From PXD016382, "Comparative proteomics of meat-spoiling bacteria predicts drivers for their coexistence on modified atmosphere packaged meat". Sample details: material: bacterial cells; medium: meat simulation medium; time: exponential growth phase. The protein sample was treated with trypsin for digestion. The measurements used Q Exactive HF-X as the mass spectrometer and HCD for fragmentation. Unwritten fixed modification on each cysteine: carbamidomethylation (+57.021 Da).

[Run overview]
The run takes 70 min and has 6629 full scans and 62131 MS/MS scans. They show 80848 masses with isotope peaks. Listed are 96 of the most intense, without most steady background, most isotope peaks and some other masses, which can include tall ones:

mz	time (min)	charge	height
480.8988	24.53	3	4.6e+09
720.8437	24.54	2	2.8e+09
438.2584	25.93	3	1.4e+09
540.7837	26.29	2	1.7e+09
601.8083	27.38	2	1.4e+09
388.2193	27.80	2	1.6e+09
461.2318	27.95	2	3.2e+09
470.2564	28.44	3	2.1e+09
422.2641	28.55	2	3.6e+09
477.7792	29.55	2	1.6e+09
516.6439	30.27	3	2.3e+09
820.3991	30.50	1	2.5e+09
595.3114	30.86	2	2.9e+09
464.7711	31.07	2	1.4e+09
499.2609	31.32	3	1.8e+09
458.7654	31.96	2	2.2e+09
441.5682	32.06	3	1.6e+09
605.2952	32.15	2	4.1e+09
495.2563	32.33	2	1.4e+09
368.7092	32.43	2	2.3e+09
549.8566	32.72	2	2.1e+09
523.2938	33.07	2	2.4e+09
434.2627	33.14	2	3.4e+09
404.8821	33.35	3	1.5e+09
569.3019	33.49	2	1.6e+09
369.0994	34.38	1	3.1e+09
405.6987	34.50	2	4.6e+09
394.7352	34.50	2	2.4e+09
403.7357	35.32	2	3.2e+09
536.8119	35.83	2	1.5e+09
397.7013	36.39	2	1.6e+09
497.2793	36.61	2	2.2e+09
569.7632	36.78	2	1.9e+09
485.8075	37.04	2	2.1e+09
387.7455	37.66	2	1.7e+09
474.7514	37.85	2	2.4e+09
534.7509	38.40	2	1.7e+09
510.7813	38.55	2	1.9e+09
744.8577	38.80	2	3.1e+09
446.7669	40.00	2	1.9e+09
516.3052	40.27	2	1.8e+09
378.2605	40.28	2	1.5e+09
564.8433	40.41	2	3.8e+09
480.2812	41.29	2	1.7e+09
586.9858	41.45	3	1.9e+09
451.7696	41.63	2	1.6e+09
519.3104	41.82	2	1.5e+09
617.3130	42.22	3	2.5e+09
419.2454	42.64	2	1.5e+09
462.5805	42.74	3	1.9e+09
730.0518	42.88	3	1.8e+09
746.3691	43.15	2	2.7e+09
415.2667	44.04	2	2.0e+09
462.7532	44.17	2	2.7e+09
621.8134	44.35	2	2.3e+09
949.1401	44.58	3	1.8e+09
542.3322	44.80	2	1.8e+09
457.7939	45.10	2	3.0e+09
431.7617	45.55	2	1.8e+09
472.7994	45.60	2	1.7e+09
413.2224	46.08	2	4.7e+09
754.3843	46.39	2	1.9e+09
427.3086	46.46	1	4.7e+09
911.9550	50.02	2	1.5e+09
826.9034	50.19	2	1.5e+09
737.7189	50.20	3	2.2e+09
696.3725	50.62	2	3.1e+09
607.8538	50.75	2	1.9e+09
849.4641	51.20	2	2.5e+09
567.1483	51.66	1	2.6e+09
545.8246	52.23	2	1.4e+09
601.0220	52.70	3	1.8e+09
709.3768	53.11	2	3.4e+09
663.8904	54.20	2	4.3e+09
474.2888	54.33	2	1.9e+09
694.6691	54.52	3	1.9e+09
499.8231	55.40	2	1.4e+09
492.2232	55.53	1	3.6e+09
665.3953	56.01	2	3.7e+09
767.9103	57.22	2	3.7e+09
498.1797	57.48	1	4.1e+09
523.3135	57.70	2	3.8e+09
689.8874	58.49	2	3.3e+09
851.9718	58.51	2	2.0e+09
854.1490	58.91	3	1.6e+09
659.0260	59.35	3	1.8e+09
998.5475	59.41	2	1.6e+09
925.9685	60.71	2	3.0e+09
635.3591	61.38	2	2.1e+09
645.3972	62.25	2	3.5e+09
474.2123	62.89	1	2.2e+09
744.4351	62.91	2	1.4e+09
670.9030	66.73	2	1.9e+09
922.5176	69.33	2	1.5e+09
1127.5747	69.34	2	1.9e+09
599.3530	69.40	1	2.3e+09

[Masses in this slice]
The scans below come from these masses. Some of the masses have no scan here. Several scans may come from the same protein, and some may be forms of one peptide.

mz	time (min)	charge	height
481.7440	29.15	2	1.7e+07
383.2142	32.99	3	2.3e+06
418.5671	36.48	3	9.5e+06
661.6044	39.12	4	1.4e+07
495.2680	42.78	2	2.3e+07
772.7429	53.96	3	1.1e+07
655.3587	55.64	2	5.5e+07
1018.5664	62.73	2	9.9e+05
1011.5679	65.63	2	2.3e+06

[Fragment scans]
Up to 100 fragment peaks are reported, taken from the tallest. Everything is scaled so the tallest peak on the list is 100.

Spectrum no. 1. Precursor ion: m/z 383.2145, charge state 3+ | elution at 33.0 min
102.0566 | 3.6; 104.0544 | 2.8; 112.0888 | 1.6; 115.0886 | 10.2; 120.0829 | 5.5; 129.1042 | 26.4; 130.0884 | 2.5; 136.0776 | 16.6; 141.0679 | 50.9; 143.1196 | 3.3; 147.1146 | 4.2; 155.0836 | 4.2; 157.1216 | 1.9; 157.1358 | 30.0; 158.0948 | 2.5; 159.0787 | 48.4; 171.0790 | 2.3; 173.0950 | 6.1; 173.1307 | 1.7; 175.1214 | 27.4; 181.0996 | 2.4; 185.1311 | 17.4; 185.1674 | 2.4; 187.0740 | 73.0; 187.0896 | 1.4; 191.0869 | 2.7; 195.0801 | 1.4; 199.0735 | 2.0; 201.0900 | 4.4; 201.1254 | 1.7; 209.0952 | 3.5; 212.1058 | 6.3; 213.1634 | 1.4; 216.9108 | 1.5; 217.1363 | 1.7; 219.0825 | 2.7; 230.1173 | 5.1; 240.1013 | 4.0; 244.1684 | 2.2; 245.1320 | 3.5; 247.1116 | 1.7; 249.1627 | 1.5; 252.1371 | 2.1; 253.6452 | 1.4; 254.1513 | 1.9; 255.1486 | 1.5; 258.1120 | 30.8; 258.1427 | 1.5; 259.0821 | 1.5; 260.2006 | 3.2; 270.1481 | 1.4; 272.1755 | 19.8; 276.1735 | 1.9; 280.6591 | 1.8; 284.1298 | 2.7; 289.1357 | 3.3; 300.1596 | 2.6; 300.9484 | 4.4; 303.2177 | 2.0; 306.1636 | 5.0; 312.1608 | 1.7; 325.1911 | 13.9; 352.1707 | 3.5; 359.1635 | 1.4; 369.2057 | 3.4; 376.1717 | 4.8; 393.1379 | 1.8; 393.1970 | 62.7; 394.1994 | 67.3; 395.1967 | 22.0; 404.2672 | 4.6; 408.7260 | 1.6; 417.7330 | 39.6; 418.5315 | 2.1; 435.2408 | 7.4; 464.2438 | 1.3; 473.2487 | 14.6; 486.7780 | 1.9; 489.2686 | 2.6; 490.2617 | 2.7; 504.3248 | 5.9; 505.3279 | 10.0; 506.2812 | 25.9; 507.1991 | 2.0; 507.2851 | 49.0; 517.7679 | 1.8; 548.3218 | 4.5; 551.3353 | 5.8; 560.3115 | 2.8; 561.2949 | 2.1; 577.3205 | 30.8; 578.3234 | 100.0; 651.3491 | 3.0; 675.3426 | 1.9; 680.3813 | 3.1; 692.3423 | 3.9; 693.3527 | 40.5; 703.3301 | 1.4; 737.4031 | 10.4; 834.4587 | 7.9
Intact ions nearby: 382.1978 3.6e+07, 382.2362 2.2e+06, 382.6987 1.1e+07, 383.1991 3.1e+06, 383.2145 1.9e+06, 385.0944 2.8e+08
Matched peaks:
- imm E, 102.0566
- imm R-NH3, 112.0888
- imm F, 120.0829
- a2, 157.1358
- y1-NH3, 158.0948
- y1, 175.1214
- b2, 185.1311
- y4++, 276.1735
- y2, 303.2177
- y6++, 369.2057
- y3, 404.2672
- y7-H2O++, 408.7260
- y7++, 417.7330
- y8-H2O++, 473.2487
- y4, 551.3353
- y5, 680.3813
- y6, 737.4031
- y7, 834.4587
ID: LAEPGEFTKR
Posterior probability: 99%
From: tRNA modification GTPase MnmE (mnmE, A0AAW9K8V3)
Probable second peptide in the scan: ADALSMR (2+, m/z 382.20): b2 187.0740, b3 258.1120, y2 306.1636, y3 393.1970, y4 506.2812, y5 577.3205

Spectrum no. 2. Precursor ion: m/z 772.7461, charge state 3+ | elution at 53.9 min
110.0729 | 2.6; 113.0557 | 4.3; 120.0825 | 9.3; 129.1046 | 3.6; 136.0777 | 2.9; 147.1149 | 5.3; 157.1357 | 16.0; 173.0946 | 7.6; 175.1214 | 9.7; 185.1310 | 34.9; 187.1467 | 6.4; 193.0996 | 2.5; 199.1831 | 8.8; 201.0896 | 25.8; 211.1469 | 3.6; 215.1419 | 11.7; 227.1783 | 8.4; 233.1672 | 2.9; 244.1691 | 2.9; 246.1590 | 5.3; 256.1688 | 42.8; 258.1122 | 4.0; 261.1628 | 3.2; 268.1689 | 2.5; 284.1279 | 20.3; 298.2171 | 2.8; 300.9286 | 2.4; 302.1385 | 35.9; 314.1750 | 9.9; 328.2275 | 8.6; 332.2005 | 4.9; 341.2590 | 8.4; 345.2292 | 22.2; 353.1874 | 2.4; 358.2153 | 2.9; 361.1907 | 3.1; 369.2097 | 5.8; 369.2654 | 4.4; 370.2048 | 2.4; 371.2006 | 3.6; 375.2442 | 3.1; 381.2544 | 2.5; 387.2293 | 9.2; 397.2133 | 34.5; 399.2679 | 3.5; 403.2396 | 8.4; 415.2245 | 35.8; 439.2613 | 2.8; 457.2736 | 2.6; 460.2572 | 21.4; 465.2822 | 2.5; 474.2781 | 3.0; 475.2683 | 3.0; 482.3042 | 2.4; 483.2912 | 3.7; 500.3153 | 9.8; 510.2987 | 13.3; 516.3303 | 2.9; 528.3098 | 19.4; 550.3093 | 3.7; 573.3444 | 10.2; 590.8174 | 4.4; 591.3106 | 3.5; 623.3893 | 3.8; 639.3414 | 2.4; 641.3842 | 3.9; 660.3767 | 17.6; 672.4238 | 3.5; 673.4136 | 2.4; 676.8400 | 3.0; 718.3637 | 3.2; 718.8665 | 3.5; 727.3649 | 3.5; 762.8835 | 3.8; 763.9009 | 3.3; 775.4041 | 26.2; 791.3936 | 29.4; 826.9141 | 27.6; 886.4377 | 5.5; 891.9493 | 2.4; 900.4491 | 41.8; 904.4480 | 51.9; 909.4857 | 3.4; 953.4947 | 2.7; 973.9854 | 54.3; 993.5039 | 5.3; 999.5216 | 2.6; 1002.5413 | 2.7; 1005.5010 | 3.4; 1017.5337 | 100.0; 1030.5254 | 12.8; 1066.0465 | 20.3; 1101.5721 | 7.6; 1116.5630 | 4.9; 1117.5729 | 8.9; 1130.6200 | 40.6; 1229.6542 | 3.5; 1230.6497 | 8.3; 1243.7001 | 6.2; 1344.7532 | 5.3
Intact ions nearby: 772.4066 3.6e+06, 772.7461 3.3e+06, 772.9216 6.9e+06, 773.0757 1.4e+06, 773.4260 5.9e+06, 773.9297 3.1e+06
Matched peaks:
- imm F, 120.0825
- imm Y, 136.0777
- a2, 157.1357
- y1, 175.1214
- b2, 185.1310
- b3, 256.1688
- internal ALF, 332.2005
- y6++, 369.2097
- internal AALF, 403.2396
- y4, 475.2683
- b5, 516.3303
- y10++, 590.8174
- y12++, 676.8400
- y13-H2O++, 718.3637
- y13-H2O++ M+1, 718.8665
- y13++, 727.3649
- y14++, 762.8835
- y15++, 791.3936
- y16++, 826.9141
- y17++, 900.4491
- y8, 909.4857
- y18++, 973.9854
- y19++, 1030.5254
- y20++, 1066.0465
- y21++, 1101.5721
- b12-H2O, 1117.5729
ID: IAALFFAGATGDRDATYVSNVR isolated at M+1
Posterior probability: 99%
From: tRNA modification GTPase MnmE (mnmE, A0AAW9K8V3)

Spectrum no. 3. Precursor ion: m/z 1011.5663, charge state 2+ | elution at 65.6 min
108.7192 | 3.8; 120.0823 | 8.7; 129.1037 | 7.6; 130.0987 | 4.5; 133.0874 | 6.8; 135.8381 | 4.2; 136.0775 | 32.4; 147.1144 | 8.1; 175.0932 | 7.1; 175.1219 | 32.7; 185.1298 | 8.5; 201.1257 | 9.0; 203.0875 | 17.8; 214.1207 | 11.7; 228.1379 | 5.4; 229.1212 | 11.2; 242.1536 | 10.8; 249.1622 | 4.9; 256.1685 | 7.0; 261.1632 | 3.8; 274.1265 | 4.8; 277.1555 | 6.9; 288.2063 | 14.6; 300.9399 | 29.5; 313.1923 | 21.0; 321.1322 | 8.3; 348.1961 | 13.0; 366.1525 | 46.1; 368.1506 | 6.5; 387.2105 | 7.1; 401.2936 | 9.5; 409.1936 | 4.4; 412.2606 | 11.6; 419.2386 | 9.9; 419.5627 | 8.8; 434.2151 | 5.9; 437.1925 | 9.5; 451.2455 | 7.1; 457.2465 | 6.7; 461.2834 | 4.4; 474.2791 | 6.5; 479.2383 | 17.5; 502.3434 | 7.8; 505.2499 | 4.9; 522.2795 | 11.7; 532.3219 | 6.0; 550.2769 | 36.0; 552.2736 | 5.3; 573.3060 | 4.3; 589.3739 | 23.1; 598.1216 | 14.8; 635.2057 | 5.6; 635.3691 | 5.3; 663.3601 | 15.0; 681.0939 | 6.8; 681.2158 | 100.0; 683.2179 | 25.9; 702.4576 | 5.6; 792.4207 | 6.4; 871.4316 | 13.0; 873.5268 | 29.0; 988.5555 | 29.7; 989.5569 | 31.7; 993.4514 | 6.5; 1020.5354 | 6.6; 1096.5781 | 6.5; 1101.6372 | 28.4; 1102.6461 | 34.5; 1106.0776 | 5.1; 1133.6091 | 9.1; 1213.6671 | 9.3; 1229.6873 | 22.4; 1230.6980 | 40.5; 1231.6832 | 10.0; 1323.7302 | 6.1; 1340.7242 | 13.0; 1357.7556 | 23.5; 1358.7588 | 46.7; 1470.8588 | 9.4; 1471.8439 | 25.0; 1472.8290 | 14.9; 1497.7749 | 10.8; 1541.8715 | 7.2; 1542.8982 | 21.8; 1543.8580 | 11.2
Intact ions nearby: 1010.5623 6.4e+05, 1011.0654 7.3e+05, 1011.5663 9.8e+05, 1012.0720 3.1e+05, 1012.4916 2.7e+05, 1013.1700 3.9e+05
Matched peaks:
- imm Y, 136.0775
- a2, 175.0932
- y1, 175.1219
- b2, 203.0875
- y2, 288.2063
- internal ALQ, 313.1923
- internal YLA, 348.1961
- b3, 366.1525
- y3, 401.2936
- a4, 451.2455
- internal YLAL, 461.2834
- b4, 479.2383
- y4, 502.3434
- a5, 522.2795
- b5, 550.2769
- y5, 589.3739
- a6, 635.3691
- b6, 663.3601
- y6, 702.4576
- y8, 873.5268
- y9, 988.5555
- y9 M+1, 989.5569
- y10, 1101.6372
- y10 M+1, 1102.6461
- y11, 1229.6873
- y11 M+1, 1230.6980
- y12-NH3, 1340.7242
- y12, 1357.7556
- y12 M+1, 1358.7588
- y13, 1470.8588
- y14, 1541.8715
ID: AMYLALQQLDGNLSTLIR isolated at M+2
Posterior probability: 99%
From: tRNA modification GTPase MnmE (mnmE, A0AAW9K8V3)

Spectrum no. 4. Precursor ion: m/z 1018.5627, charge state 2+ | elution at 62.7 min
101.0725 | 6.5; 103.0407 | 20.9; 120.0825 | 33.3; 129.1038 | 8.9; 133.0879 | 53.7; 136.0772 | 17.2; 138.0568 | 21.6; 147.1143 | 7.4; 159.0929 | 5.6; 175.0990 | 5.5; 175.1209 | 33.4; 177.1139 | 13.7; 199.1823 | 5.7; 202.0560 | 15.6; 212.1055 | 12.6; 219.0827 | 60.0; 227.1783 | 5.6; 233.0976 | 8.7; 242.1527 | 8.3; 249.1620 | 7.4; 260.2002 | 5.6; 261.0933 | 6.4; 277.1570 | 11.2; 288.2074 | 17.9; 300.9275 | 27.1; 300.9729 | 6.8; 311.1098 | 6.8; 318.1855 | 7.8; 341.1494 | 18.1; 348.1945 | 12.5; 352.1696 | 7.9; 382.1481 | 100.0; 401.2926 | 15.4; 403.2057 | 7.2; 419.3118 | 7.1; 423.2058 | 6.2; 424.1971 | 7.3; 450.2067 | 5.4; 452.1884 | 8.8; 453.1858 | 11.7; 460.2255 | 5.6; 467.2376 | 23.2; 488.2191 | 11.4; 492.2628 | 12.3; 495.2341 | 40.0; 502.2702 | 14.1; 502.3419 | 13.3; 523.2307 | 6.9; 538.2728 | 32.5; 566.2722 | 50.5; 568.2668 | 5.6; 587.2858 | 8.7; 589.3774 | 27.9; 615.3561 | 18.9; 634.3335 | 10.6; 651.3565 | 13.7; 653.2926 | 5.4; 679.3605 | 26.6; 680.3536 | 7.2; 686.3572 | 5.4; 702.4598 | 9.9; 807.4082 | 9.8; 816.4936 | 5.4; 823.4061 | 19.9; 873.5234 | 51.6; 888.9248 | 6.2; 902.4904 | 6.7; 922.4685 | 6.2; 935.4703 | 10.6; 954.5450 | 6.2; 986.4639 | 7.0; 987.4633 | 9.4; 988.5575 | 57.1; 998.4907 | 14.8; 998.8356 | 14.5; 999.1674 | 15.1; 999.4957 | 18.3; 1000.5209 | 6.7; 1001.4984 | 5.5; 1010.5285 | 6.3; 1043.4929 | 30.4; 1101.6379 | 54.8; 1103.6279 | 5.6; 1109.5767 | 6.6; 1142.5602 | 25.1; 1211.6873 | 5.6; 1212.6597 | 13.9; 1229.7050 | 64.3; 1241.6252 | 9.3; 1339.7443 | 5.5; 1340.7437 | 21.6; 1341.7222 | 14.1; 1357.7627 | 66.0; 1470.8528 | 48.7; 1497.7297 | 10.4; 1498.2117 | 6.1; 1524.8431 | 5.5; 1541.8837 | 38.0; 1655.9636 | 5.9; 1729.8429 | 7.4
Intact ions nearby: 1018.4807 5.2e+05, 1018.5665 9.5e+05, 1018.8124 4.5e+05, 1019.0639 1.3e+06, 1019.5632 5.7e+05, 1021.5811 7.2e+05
Matched peaks:
- imm Q, 101.0725
- imm Y, 136.0772
- y1, 175.1209
- internal LI-CO, 199.1823
- b2, 219.0827
- internal LI, 227.1783
- internal LQ, 242.1527
- internal YL-CO, 249.1620
- internal YL, 277.1570
- y2, 288.2074
- internal M[Oxidation]Y, 311.1098
- internal YLA, 348.1945
- b3, 382.1481
- y3, 401.2926
- internal M[Oxidation]YL, 424.1971
- a4, 467.2376
- b4, 495.2341
- b5-CH4SO, 502.2702
- y4, 502.3419
- a5, 538.2728
- b5, 566.2722
- y5, 589.3774
- y11++, 615.3561
- b6, 679.3605
- y6, 702.4598
- b7, 807.4082
- y7, 816.4936
- y8, 873.5234
- b8, 935.4703
- y9, 988.5575
- y10, 1101.6379
- y11-H2O, 1211.6873
- y11-NH3, 1212.6597
- y11, 1229.7050
- y12-H2O, 1339.7443
- y12-NH3, 1340.7437
- y12, 1357.7627
- y13, 1470.8528
- y14-NH3, 1524.8431
- y14, 1541.8837
ID: AM[Oxidation]YLALQQLDGNLSTLIR
Posterior probability: 99%
From: tRNA modification GTPase MnmE (mnmE, A0AAW9K8V3)

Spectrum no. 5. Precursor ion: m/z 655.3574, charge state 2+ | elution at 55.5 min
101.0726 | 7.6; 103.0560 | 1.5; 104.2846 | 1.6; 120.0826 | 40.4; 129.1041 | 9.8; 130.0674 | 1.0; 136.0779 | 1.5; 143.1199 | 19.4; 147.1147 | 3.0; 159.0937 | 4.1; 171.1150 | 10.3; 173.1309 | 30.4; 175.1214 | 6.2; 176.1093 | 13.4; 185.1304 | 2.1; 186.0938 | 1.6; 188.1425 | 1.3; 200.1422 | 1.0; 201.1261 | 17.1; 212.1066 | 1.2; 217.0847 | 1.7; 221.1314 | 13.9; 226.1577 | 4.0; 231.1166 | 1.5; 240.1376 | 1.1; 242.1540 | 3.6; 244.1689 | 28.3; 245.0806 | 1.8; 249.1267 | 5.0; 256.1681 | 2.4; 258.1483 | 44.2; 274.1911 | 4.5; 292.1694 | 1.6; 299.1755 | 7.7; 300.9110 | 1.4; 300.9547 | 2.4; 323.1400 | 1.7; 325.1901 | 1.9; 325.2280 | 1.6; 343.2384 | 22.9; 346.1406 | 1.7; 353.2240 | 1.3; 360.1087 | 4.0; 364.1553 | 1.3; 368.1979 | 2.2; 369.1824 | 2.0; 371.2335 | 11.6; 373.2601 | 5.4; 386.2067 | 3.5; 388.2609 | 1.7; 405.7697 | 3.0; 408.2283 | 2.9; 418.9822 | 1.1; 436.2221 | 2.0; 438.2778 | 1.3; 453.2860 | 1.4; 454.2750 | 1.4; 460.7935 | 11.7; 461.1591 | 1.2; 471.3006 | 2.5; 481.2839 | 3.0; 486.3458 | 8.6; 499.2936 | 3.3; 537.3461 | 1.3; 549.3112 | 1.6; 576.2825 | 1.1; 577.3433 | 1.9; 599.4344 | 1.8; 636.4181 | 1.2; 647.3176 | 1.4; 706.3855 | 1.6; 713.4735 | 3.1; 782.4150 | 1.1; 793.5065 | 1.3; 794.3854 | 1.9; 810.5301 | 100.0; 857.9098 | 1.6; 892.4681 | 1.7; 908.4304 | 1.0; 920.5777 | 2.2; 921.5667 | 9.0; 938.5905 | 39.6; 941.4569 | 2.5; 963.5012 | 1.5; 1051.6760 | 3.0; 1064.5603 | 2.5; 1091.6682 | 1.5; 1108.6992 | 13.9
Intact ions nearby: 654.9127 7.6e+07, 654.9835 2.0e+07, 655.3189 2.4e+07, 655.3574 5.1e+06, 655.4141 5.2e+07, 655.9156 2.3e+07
Matched peaks:
- imm F, 120.0826
- y1, 175.1214
- b2, 185.1304
- b3, 256.1681
- y6, 576.2825
- y7, 647.3176
- y8, 794.3854
- y9, 941.4569
ID: IAALFFAGATGDR
Posterior probability: 90%
From: tRNA modification GTPase MnmE (mnmE, A0AAW9K8V3)
Probable second peptide in the scan: SLGIQPNILVVR (2+, m/z 654.91): b2 201.1261, b3 258.1483, y2 274.1911, b4 371.2335, y3 373.2601, y4 486.3458, b5 499.2936, y5 599.4344, y6 713.4735, y7 810.5301, y8 938.5905, y9 1051.6760, y10 1108.6992

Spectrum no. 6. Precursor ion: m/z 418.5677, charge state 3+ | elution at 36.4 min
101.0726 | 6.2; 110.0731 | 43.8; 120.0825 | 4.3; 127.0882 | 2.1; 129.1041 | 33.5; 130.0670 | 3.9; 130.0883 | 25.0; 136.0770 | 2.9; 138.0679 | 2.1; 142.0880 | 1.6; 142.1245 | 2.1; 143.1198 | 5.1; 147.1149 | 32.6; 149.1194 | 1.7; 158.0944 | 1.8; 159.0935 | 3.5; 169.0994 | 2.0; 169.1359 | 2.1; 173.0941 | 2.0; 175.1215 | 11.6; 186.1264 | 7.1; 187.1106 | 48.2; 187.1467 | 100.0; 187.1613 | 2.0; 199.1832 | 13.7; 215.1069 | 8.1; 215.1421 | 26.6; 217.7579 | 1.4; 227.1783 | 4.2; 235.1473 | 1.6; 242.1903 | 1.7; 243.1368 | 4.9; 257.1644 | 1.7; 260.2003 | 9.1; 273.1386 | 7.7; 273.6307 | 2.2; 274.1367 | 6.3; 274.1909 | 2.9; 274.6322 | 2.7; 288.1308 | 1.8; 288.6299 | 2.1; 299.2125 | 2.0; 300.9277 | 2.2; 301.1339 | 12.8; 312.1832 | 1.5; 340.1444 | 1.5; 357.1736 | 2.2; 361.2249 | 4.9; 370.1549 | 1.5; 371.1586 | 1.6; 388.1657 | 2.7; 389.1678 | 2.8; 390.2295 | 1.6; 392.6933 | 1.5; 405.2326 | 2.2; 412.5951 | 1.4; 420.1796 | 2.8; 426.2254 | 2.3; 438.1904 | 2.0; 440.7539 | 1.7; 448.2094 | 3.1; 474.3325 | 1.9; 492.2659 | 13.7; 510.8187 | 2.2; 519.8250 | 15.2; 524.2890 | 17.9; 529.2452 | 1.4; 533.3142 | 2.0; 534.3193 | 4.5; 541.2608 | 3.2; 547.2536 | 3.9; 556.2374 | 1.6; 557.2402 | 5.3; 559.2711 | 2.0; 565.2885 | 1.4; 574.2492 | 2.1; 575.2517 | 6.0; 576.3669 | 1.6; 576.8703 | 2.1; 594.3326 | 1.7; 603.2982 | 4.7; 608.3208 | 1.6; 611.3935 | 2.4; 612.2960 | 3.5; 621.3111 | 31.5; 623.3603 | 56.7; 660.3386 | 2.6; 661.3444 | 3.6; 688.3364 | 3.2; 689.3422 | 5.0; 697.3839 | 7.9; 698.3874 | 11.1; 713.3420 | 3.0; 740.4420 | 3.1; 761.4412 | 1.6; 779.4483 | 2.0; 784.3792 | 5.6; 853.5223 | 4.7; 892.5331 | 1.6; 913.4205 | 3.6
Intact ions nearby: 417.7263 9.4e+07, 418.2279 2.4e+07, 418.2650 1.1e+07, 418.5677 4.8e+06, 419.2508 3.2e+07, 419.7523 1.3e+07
Matched peaks:
- imm H, 110.0731
- y1-NH3, 158.0944
- y1, 175.1215
- a2, 199.1832
- b2, 227.1783
- y2, 312.1832
- y6++, 357.1736
- y7++, 392.6933
- y3, 426.2254
- y8-H2O++, 448.2094
- y4, 541.2608
- y5, 612.2960
- y6, 713.3420
- y7, 784.3792
- y8, 913.4205
ID: LLIEATADNHR isolated at M+1
Posterior probability: 90%
From: tRNA modification GTPase MnmE (mnmE, A0AAW9K8V3)

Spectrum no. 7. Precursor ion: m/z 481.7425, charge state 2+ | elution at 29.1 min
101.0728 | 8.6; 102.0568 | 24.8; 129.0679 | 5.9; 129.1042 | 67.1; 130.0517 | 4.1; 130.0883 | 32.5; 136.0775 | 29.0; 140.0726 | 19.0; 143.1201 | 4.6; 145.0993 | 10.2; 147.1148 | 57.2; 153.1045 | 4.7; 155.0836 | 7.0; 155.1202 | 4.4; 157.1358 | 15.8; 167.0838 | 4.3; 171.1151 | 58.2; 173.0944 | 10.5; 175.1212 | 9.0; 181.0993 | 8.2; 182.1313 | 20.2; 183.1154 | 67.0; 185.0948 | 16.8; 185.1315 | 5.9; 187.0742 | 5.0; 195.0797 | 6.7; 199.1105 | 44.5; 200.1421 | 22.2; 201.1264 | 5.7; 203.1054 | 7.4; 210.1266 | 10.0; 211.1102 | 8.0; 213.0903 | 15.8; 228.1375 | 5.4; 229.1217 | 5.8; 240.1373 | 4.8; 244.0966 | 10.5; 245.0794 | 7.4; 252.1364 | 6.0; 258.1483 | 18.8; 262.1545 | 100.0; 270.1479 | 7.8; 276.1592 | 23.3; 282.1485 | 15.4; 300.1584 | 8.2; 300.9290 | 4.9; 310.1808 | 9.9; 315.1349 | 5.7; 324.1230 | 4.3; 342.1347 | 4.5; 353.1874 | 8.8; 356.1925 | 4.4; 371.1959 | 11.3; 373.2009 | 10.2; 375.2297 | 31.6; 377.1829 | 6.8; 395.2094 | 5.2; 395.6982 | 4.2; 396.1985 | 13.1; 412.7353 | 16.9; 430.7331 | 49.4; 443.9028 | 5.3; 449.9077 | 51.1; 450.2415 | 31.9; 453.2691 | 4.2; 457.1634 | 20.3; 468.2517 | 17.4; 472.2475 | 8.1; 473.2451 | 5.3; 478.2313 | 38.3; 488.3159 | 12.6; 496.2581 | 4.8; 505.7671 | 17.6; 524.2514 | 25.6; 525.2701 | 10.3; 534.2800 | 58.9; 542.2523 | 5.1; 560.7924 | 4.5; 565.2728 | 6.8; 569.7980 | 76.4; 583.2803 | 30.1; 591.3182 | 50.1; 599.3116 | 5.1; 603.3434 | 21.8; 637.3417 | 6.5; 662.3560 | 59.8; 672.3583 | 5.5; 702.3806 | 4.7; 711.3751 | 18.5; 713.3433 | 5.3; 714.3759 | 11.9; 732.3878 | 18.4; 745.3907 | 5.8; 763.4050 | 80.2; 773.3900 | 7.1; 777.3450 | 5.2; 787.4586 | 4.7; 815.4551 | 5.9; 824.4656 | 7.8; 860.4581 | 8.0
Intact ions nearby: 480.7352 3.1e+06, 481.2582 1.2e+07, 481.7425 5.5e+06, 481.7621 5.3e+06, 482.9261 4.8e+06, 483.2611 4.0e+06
Matched peaks:
- a1, 102.0568
- y1-H2O, 129.1042
- y1-NH3, 130.0883
- y1, 147.1148
- a2, 203.1054
- b2-H2O, 213.0903
- y2-H2O, 258.1483
- y2, 276.1592
- b3-H2O, 342.1347
- y3, 375.2297
- b4-H2O, 457.1634
- y4, 488.3159
- y5, 603.3434
- y6-H2O, 714.3759
- y6, 732.3878
ID: ETEDIVEK
Posterior probability: 99%
From: tRNA modification GTPase MnmE (mnmE, A0AAW9K8V3)
Probable second peptide in the scan: TPTALTDSR (2+, m/z 481.26): y1 175.1212, b2 199.1105, y2 262.1545, b3 300.1584, b4 371.1959, y3 377.1829, y4 478.2313, y5 591.3182, y6 662.3560, y7 763.4050, y8 860.4581

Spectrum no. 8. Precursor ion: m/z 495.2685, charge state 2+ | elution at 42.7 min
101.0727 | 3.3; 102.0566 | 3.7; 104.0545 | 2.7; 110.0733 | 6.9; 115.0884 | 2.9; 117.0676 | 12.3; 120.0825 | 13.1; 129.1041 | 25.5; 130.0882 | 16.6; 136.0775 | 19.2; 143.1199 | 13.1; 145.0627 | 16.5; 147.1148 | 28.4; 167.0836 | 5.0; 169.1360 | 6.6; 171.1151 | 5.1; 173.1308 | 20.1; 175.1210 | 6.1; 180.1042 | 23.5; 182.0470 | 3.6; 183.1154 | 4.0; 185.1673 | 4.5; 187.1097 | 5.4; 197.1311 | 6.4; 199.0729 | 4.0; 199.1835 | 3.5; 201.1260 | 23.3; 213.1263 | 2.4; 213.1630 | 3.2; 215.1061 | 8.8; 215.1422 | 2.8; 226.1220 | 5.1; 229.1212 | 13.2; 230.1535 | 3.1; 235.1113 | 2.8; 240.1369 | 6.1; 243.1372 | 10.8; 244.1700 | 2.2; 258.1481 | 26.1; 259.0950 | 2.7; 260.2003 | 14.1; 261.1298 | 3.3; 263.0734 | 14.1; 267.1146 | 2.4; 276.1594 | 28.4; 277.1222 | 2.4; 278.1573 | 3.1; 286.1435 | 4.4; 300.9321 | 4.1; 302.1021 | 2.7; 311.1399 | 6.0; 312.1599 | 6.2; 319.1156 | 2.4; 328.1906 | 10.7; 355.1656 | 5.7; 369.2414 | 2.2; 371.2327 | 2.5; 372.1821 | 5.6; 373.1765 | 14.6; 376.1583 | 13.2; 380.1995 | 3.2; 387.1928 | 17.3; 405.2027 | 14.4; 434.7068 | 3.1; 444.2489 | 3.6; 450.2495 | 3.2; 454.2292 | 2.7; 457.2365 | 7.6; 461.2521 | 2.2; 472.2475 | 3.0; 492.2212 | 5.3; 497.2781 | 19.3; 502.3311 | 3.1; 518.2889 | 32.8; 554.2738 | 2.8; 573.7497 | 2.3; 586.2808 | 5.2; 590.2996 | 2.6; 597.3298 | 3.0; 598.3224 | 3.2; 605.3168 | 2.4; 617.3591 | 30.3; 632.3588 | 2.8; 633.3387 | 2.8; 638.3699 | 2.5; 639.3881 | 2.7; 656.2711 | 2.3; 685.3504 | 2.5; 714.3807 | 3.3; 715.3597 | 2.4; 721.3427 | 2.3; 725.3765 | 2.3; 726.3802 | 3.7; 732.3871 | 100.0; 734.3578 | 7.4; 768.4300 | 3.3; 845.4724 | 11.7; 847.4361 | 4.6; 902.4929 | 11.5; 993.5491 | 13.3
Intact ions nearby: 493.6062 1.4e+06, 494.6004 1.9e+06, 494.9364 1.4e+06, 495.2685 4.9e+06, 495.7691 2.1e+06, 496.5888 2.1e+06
Matched peaks:
- imm E, 102.0566
- a2, 117.0676
- y1-H2O, 129.1041
- y1-NH3, 130.0882
- internal GI-CO, 143.1199
- b2, 145.0627
- y1, 147.1148
- internal GI, 171.1151
- internal VL-CO, 185.1673
- internal DV-CO, 187.1097
- internal ID-CO, 201.1260
- internal VL, 213.1630
- internal DV, 215.1061
- internal LE-CO, 215.1422
- internal ID, 229.1212
- a3, 230.1535
- b3-H2O, 240.1369
- internal LE, 243.1372
- b3, 258.1481
- internal EE, 259.0950
- y2, 276.1594
- internal GID, 286.1435
- internal IDV, 328.1906
- b4-H2O, 355.1656
- internal LEE, 372.1821
- b4, 373.1765
- y3-H2O, 387.1928
- y3, 405.2027
- a5, 444.2489
- internal DVLE, 457.2365
- b5, 472.2475
- y4, 518.2889
- y5, 617.3591
- b7, 714.3807
- y6-NH3, 715.3597
- y6, 732.3871
- y7, 845.4724
- y8, 902.4929
ID: SGIDVLEEK
Posterior probability: 99%
From: tRNA modification GTPase MnmE (mnmE, A0AAW9K8V3)
Probable second peptide in the scan: IM[Oxidation]DLPQEHLEIK (3+, m/z 494.60): y2 260.2003, b2 261.1298, b3 376.1583, y4 502.3311, y5 639.3881, y6 768.4300, y8 993.5491

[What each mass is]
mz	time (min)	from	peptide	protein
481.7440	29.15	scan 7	ETEDIVEK	mnmE
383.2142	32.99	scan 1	LAEPGEFTKR	mnmE
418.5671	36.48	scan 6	LLIEATADNHR isolated at M+1	mnmE
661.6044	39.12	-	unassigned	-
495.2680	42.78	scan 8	SGIDVLEEK	mnmE
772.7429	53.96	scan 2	IAALFFAGATGDRDATYVSNVR isolated at M+1	mnmE
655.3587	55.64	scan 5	IAALFFAGATGDR	mnmE
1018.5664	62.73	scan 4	AM[Oxidation]YLALQQLDGNLSTLIR	mnmE
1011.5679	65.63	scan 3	AMYLALQQLDGNLSTLIR isolated at M+2	mnmE

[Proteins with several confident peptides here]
- Scans 1, 2, 3, 4, 5, 6, 7 and 8: 7 peptides of tRNA modification GTPase MnmE (mnmE, A0AAW9K8V3). These scans cover residues 112-121, 147-164, 284-291, 323-333 and 369-399 of its 462 residues.